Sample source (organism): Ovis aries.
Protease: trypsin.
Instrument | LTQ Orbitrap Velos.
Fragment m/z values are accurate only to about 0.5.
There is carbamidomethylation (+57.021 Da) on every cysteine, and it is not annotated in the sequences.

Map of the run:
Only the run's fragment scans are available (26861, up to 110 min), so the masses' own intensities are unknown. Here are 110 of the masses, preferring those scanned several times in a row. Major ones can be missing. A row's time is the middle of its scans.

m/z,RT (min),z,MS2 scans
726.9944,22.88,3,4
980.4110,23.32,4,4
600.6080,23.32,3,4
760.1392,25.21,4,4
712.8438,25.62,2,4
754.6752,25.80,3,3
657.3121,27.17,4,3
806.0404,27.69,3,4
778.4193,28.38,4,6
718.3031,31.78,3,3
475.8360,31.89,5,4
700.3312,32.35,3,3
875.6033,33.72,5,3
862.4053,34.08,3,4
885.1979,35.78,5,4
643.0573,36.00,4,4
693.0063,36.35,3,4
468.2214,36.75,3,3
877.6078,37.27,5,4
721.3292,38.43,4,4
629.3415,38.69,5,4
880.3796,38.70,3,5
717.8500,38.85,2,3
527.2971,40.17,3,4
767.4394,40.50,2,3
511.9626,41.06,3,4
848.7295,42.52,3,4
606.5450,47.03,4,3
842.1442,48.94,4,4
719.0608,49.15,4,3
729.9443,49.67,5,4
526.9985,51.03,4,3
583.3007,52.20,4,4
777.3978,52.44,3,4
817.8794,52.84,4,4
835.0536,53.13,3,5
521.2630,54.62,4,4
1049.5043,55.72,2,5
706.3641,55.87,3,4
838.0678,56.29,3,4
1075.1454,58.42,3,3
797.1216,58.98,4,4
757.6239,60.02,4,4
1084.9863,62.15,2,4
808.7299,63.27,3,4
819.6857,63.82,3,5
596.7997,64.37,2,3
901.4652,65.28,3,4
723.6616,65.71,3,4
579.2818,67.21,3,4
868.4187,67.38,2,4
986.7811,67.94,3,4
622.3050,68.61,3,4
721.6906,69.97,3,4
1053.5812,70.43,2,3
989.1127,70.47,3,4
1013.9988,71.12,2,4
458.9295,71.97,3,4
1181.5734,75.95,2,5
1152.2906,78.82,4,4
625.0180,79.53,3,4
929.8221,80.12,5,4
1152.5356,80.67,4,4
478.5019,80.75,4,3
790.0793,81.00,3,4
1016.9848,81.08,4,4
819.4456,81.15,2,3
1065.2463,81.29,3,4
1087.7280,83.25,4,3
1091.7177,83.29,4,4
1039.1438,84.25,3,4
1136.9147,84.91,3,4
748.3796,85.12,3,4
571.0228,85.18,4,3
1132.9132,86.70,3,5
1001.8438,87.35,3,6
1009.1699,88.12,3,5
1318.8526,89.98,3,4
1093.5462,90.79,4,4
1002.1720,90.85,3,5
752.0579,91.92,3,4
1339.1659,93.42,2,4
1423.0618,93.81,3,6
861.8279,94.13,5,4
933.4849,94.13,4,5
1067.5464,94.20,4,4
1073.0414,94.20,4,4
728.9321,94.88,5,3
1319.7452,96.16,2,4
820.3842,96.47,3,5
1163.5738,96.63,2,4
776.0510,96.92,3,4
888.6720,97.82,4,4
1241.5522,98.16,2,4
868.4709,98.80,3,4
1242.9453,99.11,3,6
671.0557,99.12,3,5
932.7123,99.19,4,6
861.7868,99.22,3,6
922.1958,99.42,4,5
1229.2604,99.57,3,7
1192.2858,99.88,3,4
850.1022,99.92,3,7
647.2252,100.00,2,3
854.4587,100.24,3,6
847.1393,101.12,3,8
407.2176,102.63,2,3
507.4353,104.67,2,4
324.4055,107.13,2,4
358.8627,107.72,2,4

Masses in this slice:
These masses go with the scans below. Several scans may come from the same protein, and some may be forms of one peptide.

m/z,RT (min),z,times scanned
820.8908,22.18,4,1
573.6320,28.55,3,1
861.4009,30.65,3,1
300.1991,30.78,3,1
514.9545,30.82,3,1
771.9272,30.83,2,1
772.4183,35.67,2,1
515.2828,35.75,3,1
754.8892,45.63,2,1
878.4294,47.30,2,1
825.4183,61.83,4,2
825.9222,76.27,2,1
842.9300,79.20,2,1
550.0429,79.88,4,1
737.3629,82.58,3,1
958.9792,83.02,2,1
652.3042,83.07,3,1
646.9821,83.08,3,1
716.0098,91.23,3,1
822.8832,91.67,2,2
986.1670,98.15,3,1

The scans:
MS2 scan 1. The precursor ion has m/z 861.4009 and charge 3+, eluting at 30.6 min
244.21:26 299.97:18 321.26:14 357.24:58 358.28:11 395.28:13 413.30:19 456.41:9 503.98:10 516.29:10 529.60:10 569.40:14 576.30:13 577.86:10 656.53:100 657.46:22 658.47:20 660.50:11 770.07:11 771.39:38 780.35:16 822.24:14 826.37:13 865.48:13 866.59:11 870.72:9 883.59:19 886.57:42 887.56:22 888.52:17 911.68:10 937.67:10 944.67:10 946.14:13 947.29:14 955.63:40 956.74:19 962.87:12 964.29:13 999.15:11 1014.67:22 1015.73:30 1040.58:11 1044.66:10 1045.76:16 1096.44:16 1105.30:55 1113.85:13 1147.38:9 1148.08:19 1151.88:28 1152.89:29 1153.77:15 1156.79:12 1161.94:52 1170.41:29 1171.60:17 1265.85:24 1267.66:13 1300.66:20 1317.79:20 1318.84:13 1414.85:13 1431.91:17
Ions assigned: no assignments
Assignment: not identified

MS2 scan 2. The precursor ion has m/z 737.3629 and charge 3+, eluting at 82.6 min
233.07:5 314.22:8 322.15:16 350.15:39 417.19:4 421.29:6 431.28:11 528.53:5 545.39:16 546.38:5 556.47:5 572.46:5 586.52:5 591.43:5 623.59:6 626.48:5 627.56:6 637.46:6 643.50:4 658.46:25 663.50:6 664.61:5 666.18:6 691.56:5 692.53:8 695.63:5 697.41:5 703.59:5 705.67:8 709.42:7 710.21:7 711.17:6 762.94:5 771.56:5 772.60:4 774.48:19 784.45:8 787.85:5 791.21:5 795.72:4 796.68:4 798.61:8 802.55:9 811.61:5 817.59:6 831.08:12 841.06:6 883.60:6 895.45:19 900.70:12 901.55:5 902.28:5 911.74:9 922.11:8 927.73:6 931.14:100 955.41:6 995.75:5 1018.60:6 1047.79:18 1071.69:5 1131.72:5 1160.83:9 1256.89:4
Ions assigned: 626.48 y4+; 1131.72 y9+; 774.48 y13++; 831.08 y14++ +I; 895.45 y15++ +E; 931.14 y16++ +A; 350.15 b2+ +YW; 421.29 b3+ +A; 663.50 b5+ +EI; 922.11 y16-H2O++; 322.15 a2+
Assignment: YWAEISDTIISGTFHQWR
ID confidence: probable, 90%

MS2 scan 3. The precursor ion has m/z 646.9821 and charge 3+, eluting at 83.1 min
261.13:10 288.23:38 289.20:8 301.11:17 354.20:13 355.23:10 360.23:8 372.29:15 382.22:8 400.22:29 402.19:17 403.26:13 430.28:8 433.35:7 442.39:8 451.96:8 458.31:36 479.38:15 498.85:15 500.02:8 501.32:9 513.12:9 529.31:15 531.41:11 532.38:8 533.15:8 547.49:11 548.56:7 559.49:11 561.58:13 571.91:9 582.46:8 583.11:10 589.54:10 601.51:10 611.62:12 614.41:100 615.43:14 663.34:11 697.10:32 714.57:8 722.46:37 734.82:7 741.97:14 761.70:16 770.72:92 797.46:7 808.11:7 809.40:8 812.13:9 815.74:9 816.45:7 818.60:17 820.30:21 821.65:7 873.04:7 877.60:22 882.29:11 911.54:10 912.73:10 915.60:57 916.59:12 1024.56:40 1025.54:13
Ions assigned: 288.23 y2+ +IR; 402.19 y3+ +N; 614.41 y5+ +PD; 818.60 y7+ +GF; 915.60 y8+ +P; 458.31 y8++; 571.91 y10++ +NL; 697.10 y12++ +VE[+21.9819]; 770.72 y13++ +F; 820.30 y14++ +V; 877.60 y15++ +D; 301.11 b4+; 400.22 b5+ +V; 547.49 b6+ +F; 797.46 b8+ +VE[+21.9819]; 911.54 b9+ +N; 1024.56 b10+ +L; 513.12 b10++; 561.58 b11++ +P; 663.34 b13++ +GF; 382.22 b5-H2O+; 529.31 b6-H2O+; 615.43 y5+ isotope; 916.59 y8+ isotope; 1025.54 b10+ isotope
Assignment: GGADVFVENLPGFPDNIR and a sodium ion in place of a proton (+21.982 Da), position not fixed by the fragments
ID confidence: probable, 90%

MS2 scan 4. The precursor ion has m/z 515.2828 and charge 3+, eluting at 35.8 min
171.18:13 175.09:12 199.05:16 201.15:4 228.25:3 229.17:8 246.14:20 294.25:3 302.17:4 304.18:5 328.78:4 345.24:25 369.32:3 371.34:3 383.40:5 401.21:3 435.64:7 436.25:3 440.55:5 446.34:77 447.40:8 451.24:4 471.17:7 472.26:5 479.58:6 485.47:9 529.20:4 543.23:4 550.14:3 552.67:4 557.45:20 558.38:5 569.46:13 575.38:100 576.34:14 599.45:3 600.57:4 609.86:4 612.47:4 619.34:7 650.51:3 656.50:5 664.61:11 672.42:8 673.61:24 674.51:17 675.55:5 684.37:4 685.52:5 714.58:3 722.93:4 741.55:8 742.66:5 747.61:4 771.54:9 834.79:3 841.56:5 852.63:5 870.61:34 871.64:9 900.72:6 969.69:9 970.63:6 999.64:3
Ions assigned: 175.09 y1+ +R; 246.14 y2+ +A; 345.24 y3+ +V; 446.34 y4+ +T; 575.38 y5+ +E; 673.61 y12++; 722.93 y13++ +V; 199.05 b2+ +VV; 440.55 b4+ +KL; 569.46 b5+ +E; 684.37 b6+ +N[+0.9840]; 741.55 b7+ +G; 371.34 b7++; 870.61 b8+ +E; 969.69 b9+ +V; 485.47 b9++; 685.52 b13++; 228.25 y2-H2O+; 229.17 y2-NH3+; 557.45 y5-H2O+; 664.61 y12-H2O++; 171.18 a2+; 447.40 y4+ isotope; 576.34 y5+ isotope; 871.64 b8+ isotope; 970.63 b9+ isotope
Assignment: VVKLEN[+0.9840]GEVETVAR
ID confidence: confident, 98%

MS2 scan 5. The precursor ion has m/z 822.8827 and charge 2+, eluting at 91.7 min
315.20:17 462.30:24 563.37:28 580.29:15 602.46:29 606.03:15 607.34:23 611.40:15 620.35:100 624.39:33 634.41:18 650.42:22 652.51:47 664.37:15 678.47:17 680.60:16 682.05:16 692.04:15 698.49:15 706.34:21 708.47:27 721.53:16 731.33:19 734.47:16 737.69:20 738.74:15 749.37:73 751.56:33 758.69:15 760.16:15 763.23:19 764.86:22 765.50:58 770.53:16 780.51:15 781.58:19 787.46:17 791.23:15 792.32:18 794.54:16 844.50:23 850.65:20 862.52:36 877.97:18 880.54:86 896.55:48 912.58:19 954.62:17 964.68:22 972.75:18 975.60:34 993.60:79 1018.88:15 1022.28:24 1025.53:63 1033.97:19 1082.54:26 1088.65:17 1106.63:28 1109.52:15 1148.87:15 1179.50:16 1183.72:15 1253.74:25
Ions assigned: 462.30 y4+; 563.37 y5+ +T; 620.35 y6+ +G; 749.37 y7+ +E; 880.54 y8+ +M; 993.60 y9+ +L; 1106.63 y10+ +L; 1253.74 y11+ +F; 652.51 b5+; 765.50 b6+ +L; 896.55 b7+ +M; 1025.53 b8+ +E; 1082.54 b9+ +G; 1183.72 b10+ +T; 1088.65 y10-H2O+; 634.41 b5-H2O+
Assignment: DYLFLLMEGTDDGR
ID confidence: confident, 99%

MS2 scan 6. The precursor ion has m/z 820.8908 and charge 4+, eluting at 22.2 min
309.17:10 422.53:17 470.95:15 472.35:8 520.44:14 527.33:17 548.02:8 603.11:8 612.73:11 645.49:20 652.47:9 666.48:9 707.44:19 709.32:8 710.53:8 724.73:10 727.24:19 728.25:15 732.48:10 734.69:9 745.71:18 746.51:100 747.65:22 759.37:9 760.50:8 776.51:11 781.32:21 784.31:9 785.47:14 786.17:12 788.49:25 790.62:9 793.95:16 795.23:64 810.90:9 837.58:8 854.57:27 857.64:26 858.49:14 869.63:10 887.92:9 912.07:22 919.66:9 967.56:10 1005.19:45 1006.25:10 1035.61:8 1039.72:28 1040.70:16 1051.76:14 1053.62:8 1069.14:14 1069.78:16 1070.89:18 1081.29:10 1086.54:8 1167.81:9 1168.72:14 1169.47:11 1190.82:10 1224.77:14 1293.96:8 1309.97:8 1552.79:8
Ions assigned: no assignments
Assignment: no peptide assigned

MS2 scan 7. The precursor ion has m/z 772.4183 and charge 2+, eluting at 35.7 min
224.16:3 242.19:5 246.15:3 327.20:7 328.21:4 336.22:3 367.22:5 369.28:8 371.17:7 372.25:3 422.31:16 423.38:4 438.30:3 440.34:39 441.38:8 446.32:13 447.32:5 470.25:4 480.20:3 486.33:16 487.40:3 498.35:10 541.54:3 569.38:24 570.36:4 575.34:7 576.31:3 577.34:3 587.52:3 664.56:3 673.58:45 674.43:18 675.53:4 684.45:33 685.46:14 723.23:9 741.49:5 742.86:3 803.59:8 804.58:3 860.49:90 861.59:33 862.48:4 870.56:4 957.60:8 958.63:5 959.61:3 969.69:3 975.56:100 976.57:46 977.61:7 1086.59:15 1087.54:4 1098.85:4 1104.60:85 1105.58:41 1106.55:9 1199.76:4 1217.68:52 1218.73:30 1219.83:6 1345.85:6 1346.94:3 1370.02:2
Same neutral mass as scan 4, at another charge and at about the same time. Recurring here: scan 4's b7+, b8+, b9+, y2+, y4+, y5+, y12++ and y13++.
Ions assigned: 246.15 y2+ +AR; 446.32 y4+ +TV; 575.34 y5+ +E; 674.43 y6+ +V; 803.59 y7+ +E; 860.49 y8+ +G; 975.56 y9+ +N[+0.9840]; 1104.60 y10+ +E; 1217.68 y11+ +L; 1345.85 y12+ +K; 673.58 y12++; 723.23 y13++ +V; 440.34 b4+; 569.38 b5+ +E; 684.45 b6+ +N[+0.9840]; 741.49 b7+ +G; 870.56 b8+ +E; 969.69 b9+ +V; 1199.76 b11+ +ET; 957.60 y9-H2O+; 1086.59 y10-H2O+; 422.31 b4-H2O+; 441.38 b4+ isotope; 447.32 y4+ isotope; 570.36 b5+ isotope; 576.31 y5+ isotope; 675.53 y6+ isotope; 685.46 b6+ isotope; 804.58 y7+ isotope; 861.59 y8+ isotope; 958.63 y9-H2O+ isotope; 976.57 y9+ isotope; 1105.58 y10+ isotope; 1218.73 y11+ isotope; 1346.94 y12+ isotope
Assignment: VVKLEN[+0.9840]GEVETVAR
ID confidence: confident, 99%

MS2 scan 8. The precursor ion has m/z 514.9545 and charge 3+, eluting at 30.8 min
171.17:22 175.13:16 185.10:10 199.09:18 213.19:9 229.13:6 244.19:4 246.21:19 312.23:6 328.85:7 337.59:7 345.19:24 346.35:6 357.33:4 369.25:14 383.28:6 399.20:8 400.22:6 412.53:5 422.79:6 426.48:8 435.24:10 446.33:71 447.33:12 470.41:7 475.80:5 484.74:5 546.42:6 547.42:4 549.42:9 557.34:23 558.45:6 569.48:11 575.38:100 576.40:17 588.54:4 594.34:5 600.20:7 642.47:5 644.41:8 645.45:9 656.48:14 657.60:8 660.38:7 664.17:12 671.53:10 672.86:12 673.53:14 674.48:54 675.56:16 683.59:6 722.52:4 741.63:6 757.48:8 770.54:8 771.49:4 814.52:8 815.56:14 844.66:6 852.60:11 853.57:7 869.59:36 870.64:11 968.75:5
Compared with scan 7, the neutral mass is about 0.98 Da lighter. Recurring here: that scan's b5+, y2+, y4+, y5+ and y6+.
Ions assigned: 175.13 y1+ +R; 246.21 y2+ +A; 345.19 y3+ +V; 446.33 y4+ +T; 575.38 y5+ +E; 674.48 y6+ +V; 672.86 y12++; 199.09 b2+ +VV; 569.48 b5+ +KLE; 683.59 b6+ +N; 869.59 b8+ +GE; 435.24 b8++; 484.74 b9++ +V; 549.42 b10++ +E; 557.34 y5-H2O+; 656.48 y6-H2O+; 171.17 a2+; 447.33 y4+ isotope; 558.45 y5-H2O+ isotope; 576.40 y5+ isotope; 675.56 y6+ isotope; 870.64 b8+ isotope
Assignment: VVKLENGEVETVAR
ID confidence: confident, 99%

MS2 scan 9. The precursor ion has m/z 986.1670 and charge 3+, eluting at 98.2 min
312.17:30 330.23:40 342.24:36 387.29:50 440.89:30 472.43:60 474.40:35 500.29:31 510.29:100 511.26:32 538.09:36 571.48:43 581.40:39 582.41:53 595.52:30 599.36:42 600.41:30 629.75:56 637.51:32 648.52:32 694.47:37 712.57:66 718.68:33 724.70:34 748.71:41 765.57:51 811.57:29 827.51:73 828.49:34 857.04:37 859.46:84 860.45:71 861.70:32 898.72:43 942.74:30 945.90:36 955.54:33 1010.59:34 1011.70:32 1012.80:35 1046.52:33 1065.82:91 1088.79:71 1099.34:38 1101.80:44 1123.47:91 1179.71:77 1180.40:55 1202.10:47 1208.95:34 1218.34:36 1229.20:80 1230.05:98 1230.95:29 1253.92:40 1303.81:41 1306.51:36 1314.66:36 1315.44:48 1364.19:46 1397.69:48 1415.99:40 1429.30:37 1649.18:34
Ions assigned: 510.29 y4+; 859.46 y7+ +FSD; 1088.79 y9+ +TK; 1065.82 y18++; 1179.71 y20++ +LD; 1229.20 y21++ +V; 1314.66 y23++ +GI; 330.23 b3+ +TPM; 387.29 b4+ +G; 500.29 b5+ +I; 599.36 b6+ +V; 827.51 b8+ +LD; 898.72 b9+ +A; 440.89 b9-H2O++; 712.57 y6+ or b7+; 1123.47 b20++ or y19++; 511.26 y4+ isotope; 828.49 b8+ isotope
Assignment: TPMGIVLDALEQQEETITKFSDYISK
ID confidence: confident, 99%

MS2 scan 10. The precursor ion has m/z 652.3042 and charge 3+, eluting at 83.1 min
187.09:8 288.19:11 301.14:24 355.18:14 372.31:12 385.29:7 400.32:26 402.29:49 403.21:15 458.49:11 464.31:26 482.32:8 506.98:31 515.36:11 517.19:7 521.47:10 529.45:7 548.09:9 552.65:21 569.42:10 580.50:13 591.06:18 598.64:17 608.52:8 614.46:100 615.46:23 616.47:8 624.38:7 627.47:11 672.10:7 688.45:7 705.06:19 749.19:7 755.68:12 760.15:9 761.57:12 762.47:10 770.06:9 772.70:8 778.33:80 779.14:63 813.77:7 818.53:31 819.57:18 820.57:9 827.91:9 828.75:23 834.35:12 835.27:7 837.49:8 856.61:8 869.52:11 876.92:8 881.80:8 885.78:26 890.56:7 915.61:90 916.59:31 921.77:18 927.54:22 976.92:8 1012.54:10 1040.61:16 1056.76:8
Relative to scan 3, the neutral mass is about 15.97 Da heavier. Shared peaks include that scan's b4+, b5+, y2+, y3+, y5+, y7+, y8+ and y8++. Moved by the same mass, divided by the ion's charge: scan 3's b9+ to 927.54, b10+ to 1040.61, b11++ to 569.42, y12++ to 705.06, y13++ to 778.33.
Ions assigned: 288.19 y2+ +IR; 402.29 y3+ +N; 614.46 y5+ +PD; 761.57 y6+ +F; 818.53 y7+ +G; 915.61 y8+ +P; 458.49 y8++; 705.06 y12++; 778.33 y13++ +F; 827.91 y14++ +V; 885.78 y15++ +D; 301.14 b4+; 400.32 b5+ +V; 927.54 b9+; 464.31 b9++; 1040.61 b10+ +L; 569.42 b11++ +P; 834.35 b16++; 385.29 y3-NH3+; 529.45 b6-H2O+; 372.31 a5+; 403.21 y3+ isotope; 615.46 y5+ isotope; 819.57 y7+ isotope; 916.59 y8+ isotope
Assignment: GGADVFVENLPGFPDNIR plus a calcium ion in place of two protons (+37.947 Da), site not determined
ID confidence: probable, 90%

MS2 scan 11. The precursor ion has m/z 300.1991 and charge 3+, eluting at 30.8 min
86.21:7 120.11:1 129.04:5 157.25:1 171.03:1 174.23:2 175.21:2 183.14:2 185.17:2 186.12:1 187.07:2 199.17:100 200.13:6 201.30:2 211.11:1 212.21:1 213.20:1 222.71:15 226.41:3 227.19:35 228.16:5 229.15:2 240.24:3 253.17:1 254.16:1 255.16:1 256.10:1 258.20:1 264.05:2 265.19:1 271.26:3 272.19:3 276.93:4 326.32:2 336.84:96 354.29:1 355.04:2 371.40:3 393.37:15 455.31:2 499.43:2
Ions assigned: 175.21 y1+ +R; 222.71 y3++ +LR; 336.84 y5++ +VE; 393.37 y6++ +I; 227.19 b2+ +LI; 199.17 a2+
Assignment: LIVELRR
ID confidence: probable, 95%

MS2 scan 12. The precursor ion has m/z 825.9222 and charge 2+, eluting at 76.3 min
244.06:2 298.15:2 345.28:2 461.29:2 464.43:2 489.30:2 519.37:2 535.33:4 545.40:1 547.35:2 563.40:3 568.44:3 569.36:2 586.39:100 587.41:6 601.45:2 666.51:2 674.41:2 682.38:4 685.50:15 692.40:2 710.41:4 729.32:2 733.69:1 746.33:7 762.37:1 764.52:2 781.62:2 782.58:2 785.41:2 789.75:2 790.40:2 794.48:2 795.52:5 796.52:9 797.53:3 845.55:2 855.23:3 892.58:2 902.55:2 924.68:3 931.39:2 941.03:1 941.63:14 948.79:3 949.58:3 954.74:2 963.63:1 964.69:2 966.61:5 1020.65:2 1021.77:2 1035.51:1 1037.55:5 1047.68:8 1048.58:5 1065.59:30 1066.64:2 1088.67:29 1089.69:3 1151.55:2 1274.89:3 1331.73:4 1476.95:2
Ions assigned: 345.28 y3+ +GLR; 489.30 y5+ +GS; 586.39 y6+ +P; 685.50 y7+ +V; 941.63 y9+ +QQ; 1088.67 y10+ +F; 1274.89 y11+ +W; 1331.73 y12+ +G; 563.40 b5+; 710.41 b6+ +F; 966.61 b8+ +QQ; 1065.59 b9+ +V; 568.44 y6-H2O+; 795.52 y8-H2O+; 796.52 y8-NH3+; 924.68 y9-NH3+; 692.40 b6-H2O+; 1047.68 b9-H2O+; 535.33 a5+; 682.38 a6+; 1037.55 a9+; 587.41 y6+ isotope; 797.53 y8-NH3+ isotope; 1066.64 b9+ isotope; 1089.69 y10+ isotope
Assignment: YGVGWFQQVPGSGLR
ID confidence: confident, 99%

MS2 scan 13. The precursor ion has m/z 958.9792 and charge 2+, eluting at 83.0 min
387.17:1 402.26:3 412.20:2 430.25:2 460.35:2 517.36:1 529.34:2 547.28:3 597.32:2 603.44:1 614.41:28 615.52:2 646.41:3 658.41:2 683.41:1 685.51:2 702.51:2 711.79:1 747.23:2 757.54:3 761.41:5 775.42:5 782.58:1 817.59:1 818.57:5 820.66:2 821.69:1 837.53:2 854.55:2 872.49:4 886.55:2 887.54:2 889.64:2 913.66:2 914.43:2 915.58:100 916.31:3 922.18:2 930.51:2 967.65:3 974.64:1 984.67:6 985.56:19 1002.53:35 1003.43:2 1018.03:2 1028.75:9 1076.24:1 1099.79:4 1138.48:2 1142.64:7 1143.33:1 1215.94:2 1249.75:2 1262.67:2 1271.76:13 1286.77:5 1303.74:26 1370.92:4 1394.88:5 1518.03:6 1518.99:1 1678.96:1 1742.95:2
Relative to scan 3, the neutral mass is about 21.98 Da lighter. Shared peaks include that scan's b6+, y3+, y5+, y7+ and y8+. Moved by the same mass: scan 3's b8+ to 775.42, b9+ to 889.64, b10+ to 1002.53.
Ions assigned: 402.26 y3+ +NIR; 614.41 y5+ +PD; 761.41 y6+ +F; 818.57 y7+ +G; 915.58 y8+ +P; 1028.75 y9+ +L; 1142.64 y10+ +N; 1271.76 y11+ +E; 1370.92 y12+ +V; 1518.03 y13+ +F; 547.28 b6+; 646.41 b7+ +V; 775.42 b8+ +E; 889.64 b9+ +N; 1002.53 b10+ +L; 1099.79 b11+ +P; 1303.74 b13+ +GF; 1742.95 b17+; 529.34 b6-H2O+; 757.54 b8-H2O+; 872.49 b9-NH3+; 984.67 b10-H2O+; 985.56 b10-NH3+; 1286.77 b13-NH3+; 615.52 y5+ isotope; 1003.43 b10+ isotope; 1518.99 y13+ isotope
Assignment: GGADVFVENLPGFPDNIR
ID confidence: confident, 99%

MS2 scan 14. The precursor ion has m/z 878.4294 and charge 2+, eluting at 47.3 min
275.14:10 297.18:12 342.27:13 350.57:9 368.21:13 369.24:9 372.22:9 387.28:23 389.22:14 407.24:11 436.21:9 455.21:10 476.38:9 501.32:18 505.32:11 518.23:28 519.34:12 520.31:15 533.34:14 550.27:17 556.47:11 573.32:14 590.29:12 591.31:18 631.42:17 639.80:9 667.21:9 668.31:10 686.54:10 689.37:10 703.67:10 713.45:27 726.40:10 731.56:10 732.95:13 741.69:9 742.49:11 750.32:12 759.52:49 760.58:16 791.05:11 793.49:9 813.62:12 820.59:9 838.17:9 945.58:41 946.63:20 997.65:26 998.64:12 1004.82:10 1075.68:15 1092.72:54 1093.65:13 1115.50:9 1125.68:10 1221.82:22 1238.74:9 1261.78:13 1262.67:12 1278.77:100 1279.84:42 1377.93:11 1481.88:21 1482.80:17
Ions assigned: 518.23 y4+; 631.42 y5+ +L; 759.52 y6+ +K; 945.58 y8+ +AD; 1092.72 y9+ +F; 1221.82 y10+ +E; 1278.77 y11+ +G; 1377.93 y12+ +V; 997.65 b10+; 1125.68 b11+ +K; 1238.74 b12+ +L; 1481.88 b14+ +NE; 387.28 y3-NH3+; 501.32 y4-NH3+; 742.49 y6-NH3+; 1075.68 y9-NH3+; 793.49 b8-H2O+; 519.34 y4+ isotope; 760.58 y6+ isotope; 946.63 y8+ isotope; 998.64 b10+ isotope; 1093.65 y9+ isotope; 1279.84 y11+ isotope; 1482.80 b14+ isotope
Assignment: YGASVGEFADKLNEQK
ID confidence: confident, 99%

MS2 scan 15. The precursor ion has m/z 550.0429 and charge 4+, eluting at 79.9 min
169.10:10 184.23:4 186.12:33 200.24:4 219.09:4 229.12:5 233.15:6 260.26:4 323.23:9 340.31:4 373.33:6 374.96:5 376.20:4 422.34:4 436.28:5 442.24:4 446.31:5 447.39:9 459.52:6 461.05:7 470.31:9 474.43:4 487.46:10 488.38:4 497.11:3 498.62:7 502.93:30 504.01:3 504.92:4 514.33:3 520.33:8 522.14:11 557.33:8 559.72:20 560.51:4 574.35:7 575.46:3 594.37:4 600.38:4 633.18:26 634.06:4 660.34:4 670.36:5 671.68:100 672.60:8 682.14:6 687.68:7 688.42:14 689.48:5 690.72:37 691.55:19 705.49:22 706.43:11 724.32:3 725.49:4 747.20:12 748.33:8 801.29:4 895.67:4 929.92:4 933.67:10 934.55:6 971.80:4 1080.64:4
Ions assigned: 502.93 y8++; 559.72 y9++ +L; 633.18 y10++ +F; 690.72 y11++ +D; 747.20 y12++ +L; 671.68 y17+++; 186.12 b2+ +AN; 340.31 b4+ +PG; 487.46 b5+ +F; 574.35 b6+ +S; 933.67 b9+ +MLD; 1080.64 b10+ +F; 169.10 b2-NH3+; 323.23 b4-NH3+; 470.31 b5-NH3+; 688.42 b7-NH3+; 705.49 b7+ or b13++; 488.38 b5+ isotope; 575.46 b6+ isotope; 689.48 b7-NH3+ isotope; 934.55 b9+ isotope
Assignment: ANPGFSMLDFLSERPFLKK
ID confidence: confident, 99%

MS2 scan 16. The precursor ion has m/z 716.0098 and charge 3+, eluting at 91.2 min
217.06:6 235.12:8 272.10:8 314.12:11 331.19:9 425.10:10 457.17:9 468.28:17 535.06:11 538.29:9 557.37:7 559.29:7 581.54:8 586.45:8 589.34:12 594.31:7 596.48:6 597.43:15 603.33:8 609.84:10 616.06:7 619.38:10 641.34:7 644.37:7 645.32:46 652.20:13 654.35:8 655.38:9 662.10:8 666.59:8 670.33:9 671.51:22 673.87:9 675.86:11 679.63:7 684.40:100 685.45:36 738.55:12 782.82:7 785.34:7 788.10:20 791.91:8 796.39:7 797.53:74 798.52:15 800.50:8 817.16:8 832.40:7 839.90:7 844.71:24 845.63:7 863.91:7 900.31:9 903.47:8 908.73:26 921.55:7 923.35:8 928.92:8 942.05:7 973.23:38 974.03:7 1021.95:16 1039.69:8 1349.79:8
Ions assigned: 468.28 y4+; 597.43 y5+ +E; 684.40 y6+ +S; 797.53 y7+ +I; 1039.69 y9+ +EL; 673.87 y12++ +VGE[+21.9819]; 738.55 y13++ +E; 788.10 y14++ +V; 844.71 y15++ +I; 908.73 y16++ +Q; 973.23 y17++ +E; 331.19 b3+ +NSE; 671.51 b6+ +QIV; 800.50 b7+ +E; 1349.79 b12+; 839.90 b15++ +ISE; 921.55 b16++ +Y; 314.12 b3-NH3+; 654.35 b6-NH3+; 609.84 b11-H2O++; 685.45 y6+ isotope; 798.52 y7+ isotope
Assignment: NSEQIVEVGEELISEYASK plus a sodium ion in place of a proton (+21.982 Da), site not determined
ID confidence: probable, 90%

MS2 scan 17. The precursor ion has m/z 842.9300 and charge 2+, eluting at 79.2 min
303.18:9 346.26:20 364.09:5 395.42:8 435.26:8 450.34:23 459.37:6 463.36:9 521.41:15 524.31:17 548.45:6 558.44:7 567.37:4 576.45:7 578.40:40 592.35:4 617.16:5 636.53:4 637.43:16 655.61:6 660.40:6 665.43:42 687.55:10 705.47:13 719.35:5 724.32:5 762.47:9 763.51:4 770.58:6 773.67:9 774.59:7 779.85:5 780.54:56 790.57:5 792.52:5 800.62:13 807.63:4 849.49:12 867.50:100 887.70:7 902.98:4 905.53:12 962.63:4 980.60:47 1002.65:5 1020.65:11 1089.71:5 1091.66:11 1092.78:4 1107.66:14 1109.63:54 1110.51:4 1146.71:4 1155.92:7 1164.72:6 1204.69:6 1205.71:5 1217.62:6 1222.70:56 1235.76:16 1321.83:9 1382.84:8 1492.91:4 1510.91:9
Ions assigned: 303.18 y2+ +QR; 450.34 y3+ +F; 521.41 y4+ +A; 578.40 y5+ +G; 665.43 y6+ +S; 780.54 y7+ +D; 867.50 y8+ +S; 980.60 y9+ +L; 1109.63 y10+ +E; 1222.70 y11+ +L; 1321.83 y12+ +V; 463.36 b4+; 576.45 b5+ +L; 705.47 b6+ +E; 905.53 b8+ +LS; 1020.65 b9+ +D; 1107.66 b10+ +S; 1164.72 b11+ +G; 1235.76 b12+ +A; 1382.84 b13+ +F; 1510.91 b14+ +Q; 762.47 y7-H2O+; 849.49 y8-H2O+; 962.63 y9-H2O+; 1091.66 y10-H2O+; 1204.69 y11-H2O+; 346.26 b3-H2O+; 558.44 b5-H2O+; 687.55 b6-H2O+; 800.62 b7-H2O+; 887.70 b8-H2O+; 1002.65 b9-H2O+; 1089.71 b10-H2O+; 1146.71 b11-H2O+; 1217.62 b12-H2O+; 1492.91 b14-H2O+; 435.26 a4+; 548.45 a5+; 790.57 a7+; 1092.78 y10-H2O+ isotope; 1110.51 y10+ isotope
Assignment: YSLVLELSDSGAFQR
ID confidence: confident, 99%

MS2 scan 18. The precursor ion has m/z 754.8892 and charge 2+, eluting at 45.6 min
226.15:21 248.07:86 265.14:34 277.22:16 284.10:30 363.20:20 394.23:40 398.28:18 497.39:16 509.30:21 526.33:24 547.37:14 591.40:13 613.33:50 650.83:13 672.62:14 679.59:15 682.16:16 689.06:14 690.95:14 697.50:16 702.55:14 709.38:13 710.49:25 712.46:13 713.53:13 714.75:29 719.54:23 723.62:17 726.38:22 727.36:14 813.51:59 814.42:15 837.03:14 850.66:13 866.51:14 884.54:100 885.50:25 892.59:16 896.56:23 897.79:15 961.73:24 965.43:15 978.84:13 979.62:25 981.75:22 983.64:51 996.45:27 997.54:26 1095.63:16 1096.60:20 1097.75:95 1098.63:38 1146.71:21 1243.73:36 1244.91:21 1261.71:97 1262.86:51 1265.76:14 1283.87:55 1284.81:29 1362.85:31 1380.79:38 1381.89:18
Ions assigned: 248.07 y2+ +TK; 363.20 y3+ +D; 613.33 y5+ +SY; 726.38 y6+ +L; 813.51 y7+ +S; 884.54 y8+ +A; 983.64 y9+ +V; 1097.75 y10+ +N; 1283.87 y11+ +W; 1380.79 y12+ +P; 690.95 y12++; 226.15 b2+ +KP; 896.56 b8+; 1146.71 b10+ +SY; 1261.71 b11+ +D; 1362.85 b12+ +T; 866.51 y8-H2O+; 1265.76 y11-H2O+; 394.23 b3-H2O+; 1243.73 b11-H2O+; 509.30 y4-NH3+ or b4-NH3+; 526.33 y4+ or b4+; 682.16 b12++ or y12-H2O++; 814.42 y7+ isotope; 885.50 y8+ isotope; 1098.63 y10+ isotope; 1244.91 b11-H2O+ isotope; 1262.86 b11+ isotope; 1284.81 y11+ isotope; 1381.89 y12+ isotope
Assignment: KPWNVASLSYDTK
ID confidence: confident, 99%

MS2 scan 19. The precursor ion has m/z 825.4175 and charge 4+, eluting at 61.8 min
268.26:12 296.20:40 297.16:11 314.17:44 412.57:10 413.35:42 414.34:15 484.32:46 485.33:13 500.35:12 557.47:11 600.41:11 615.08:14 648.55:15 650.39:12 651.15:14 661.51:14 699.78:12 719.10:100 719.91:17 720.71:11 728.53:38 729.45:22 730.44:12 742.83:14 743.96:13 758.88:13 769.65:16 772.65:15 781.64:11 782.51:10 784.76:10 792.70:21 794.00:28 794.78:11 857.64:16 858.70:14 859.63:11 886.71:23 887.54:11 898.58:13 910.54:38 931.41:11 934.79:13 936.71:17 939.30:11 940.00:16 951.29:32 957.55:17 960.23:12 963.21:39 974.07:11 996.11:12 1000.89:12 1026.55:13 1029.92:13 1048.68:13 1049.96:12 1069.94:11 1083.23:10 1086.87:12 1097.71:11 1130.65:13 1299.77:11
Ions assigned: 857.64 y16++; 931.41 y17++ +M[+15.9949]; 772.65 y21+++; 500.35 y10++ or y5-NH3+; 651.15 b6+ or y12++; 886.71 b16++ or y9+
Assignment: NPPREGAYVHGLFM[+15.9949]EGARWDIQAGIIAEGK
ID confidence: possible, 45%

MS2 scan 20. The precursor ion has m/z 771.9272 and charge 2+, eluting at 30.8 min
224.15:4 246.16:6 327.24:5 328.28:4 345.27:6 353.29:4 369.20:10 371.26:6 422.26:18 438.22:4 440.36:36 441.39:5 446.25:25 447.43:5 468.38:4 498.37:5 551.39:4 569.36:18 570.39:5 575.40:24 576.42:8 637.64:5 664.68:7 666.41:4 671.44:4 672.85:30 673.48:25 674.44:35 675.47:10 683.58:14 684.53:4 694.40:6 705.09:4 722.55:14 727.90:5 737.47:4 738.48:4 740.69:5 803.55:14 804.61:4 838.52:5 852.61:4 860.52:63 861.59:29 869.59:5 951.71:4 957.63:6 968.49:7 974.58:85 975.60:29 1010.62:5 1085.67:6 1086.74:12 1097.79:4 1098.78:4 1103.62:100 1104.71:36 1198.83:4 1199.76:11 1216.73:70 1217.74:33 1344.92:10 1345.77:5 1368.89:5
Same neutral mass as scan 8, at another charge and at about the same time. Recurring here: scan 8's b6+, b8+, y2+, y3+, y4+, y5+, y6+ and y12++.
Ions assigned: 246.16 y2+ +AR; 345.27 y3+ +V; 446.25 y4+ +T; 575.40 y5+ +E; 674.44 y6+ +V; 803.55 y7+ +E; 860.52 y8+ +G; 974.58 y9+ +N; 1103.62 y10+ +E; 1216.73 y11+ +L; 1344.92 y12+ +K; 672.85 y12++; 440.36 b4+; 569.36 b5+ +E; 683.58 b6+ +N; 869.59 b8+ +GE; 968.49 b9+ +V; 1097.79 b10+ +E; 1368.89 b13+ +TVA; 957.63 y9-NH3+; 1085.67 y10-H2O+; 1199.76 y11-NH3+; 551.39 b5-H2O+; 666.41 b6-NH3+; 852.61 b8-NH3+; 951.71 b9-NH3+; 722.55 y13++ or b7-H2O+; 441.39 b4+ isotope; 447.43 y4+ isotope; 570.39 b5+ isotope; 576.42 y5+ isotope; 675.47 y6+ isotope; 684.53 b6+ isotope; 804.61 y7+ isotope; 861.59 y8+ isotope; 975.60 y9+ isotope; 1104.71 y10+ isotope; 1217.74 y11+ isotope; 1345.77 y12+ isotope
Assignment: VVKLENGEVETVAR
ID confidence: confident, 99%

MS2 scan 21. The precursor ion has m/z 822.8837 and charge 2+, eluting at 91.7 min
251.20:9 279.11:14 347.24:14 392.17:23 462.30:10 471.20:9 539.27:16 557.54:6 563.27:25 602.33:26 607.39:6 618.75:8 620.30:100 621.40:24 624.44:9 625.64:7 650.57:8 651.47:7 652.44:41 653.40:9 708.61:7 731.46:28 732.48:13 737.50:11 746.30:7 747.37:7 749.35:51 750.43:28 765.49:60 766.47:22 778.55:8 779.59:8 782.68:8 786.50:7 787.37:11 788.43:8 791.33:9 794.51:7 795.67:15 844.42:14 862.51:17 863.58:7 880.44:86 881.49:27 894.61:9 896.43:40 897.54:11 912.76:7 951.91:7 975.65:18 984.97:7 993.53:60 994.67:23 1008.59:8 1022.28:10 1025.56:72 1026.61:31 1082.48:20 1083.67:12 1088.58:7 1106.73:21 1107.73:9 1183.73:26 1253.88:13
Same precursor as scan 5 and at about the same time. Shared peaks include scan 5's b9+, b10+, y4+, y5+, y6+, y7+, y8+ and y9+.
Ions assigned: 347.24 y3+ +DGR; 462.30 y4+ +D; 563.27 y5+ +T; 620.30 y6+ +G; 749.35 y7+ +E; 880.44 y8+ +M; 993.53 y9+ +L; 279.11 b2+ +DY; 392.17 b3+ +L; 539.27 b4+ +F; 652.44 b5+ +L; 765.49 b6+ +L; 896.43 b7+ +M; 1025.56 b8+ +E; 1082.48 b9+ +G; 1183.73 b10+ +T; 602.33 y6-H2O+; 1088.58 y10-H2O+; 747.37 b6-H2O+; 251.20 a2+; 624.44 a5+; 737.50 a6+; 621.40 y6+ isotope; 653.40 b5+ isotope; 750.43 y7+ isotope; 766.47 b6+ isotope; 881.49 y8+ isotope; 897.54 b7+ isotope; 994.67 y9+ isotope; 1026.61 b8+ isotope; 1083.67 b9+ isotope
Assignment: DYLFLLMEGTDDGR
ID confidence: confident, 99%

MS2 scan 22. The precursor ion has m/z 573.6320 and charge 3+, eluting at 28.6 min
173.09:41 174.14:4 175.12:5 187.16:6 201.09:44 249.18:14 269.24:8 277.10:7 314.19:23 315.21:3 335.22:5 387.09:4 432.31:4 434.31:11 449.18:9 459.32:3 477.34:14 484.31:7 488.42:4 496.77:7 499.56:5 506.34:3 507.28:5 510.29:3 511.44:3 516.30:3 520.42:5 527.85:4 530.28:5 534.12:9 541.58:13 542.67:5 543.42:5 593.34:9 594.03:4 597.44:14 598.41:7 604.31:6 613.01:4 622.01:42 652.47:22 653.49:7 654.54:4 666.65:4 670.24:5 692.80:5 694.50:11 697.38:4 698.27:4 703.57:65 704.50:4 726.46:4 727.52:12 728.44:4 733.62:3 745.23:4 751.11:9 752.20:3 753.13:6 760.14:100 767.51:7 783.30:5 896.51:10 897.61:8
Ions assigned: 175.12 y1+ +R; 387.09 y3+ +PD; 543.42 y5+ +GV; 727.52 y7+ +PS; 622.01 y12++; 703.57 y13++ +Y; 760.14 y14++ +I; 201.09 b2+ +TV; 314.19 b3+ +I; 477.34 b4+ +Y; 496.77 b9++; 751.11 y14-H2O++; 516.30 b5-H2O+; 173.09 a2+; 449.18 a4+; 534.12 b5+ or y15-H2O+++; 593.34 y11++ or a6+; 694.50 y13-H2O++ or a7+; 728.44 y7+ isotope
Assignment: TVIYGSTNRPSGVPDR
ID confidence: confident, 99%

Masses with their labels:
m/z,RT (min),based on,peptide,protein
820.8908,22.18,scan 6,no label,-
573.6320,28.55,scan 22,TVIYGSTNRPSGVPDR,Uncharacterized protein (A0AC11CML9)
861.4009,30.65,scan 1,no label,-
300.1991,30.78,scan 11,LIVELRR,Sigma non-opioid intracellular receptor 1 (A0A6P3TIE1)
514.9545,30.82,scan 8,VVKLENGEVETVAR,APMAP
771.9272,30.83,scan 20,VVKLENGEVETVAR,APMAP
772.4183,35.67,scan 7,VVKLEN[+0.9840]GEVETVAR,APMAP
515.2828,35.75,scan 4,VVKLEN[+0.9840]GEVETVAR,APMAP
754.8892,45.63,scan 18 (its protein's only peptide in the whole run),KPWNVASLSYDTK,Complement component C9 (A0A835ZRX6) (rests on one peptide)
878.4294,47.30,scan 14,YGASVGEFADKLNEQK,ATP synthase subunit b (A0A6P3DYQ1)
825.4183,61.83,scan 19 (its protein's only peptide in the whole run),NPPREGAYVHGLFM[+15.9949]EGARWDIQAGIIAEGK (only a guess),"AAA+ ATPase domain-containing protein (A0A835ZWX8), if the peptide is right (rests on one peptide)"
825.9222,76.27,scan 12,YGVGWFQQVPGSGLR,Uncharacterized protein (A0AC11CML9)
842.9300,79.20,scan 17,YSLVLELSDSGAFQR,APMAP
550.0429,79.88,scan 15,ANPGFSMLDFLSERPFLKK,APMAP
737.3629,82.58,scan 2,YWAEISDTIISGTFHQWR,Sigma non-opioid intracellular receptor 1 (A0A6P3TIE1)
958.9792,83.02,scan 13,GGADVFVENLPGFPDNIR,APMAP
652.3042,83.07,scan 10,GGADVFVENLPGFPDNIR with a calcium ion in place of two protons (+37.947 Da) (unlocalised),APMAP
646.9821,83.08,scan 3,GGADVFVENLPGFPDNIR + a sodium ion in place of a proton (+21.982 Da) (site open),APMAP
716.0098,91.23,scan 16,NSEQIVEVGEELISEYASK + a sodium ion in place of a proton (+21.982 Da) (site open),EMC2
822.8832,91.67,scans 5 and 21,DYLFLLMEGTDDGR,APMAP
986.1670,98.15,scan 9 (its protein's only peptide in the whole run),TPMGIVLDALEQQEETITKFSDYISK,ARL6IP5 (rests on one peptide)

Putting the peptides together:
- Scans 2 and 11: 2 peptides of Sigma non-opioid intracellular receptor 1 (JEQ12_008885, A0A6P3TIE1). These scans cover residues 61-67 and 120-137 of its 223 residues.
- Scans 3, 4, 5, 7, 8, 10, 13, 15, 17, 20 and 21: 5 peptides of Adipocyte plasma membrane associated protein (APMAP, A0AC11EVF2). These scans cover residues 181-194, 285-298, 352-369, 385-403 and 421-435 of its 473 residues.
- Scans 12 and 22: 2 peptides of Uncharacterized protein (A0AC11CML9). These scans cover residues 89-119 of its 194 residues.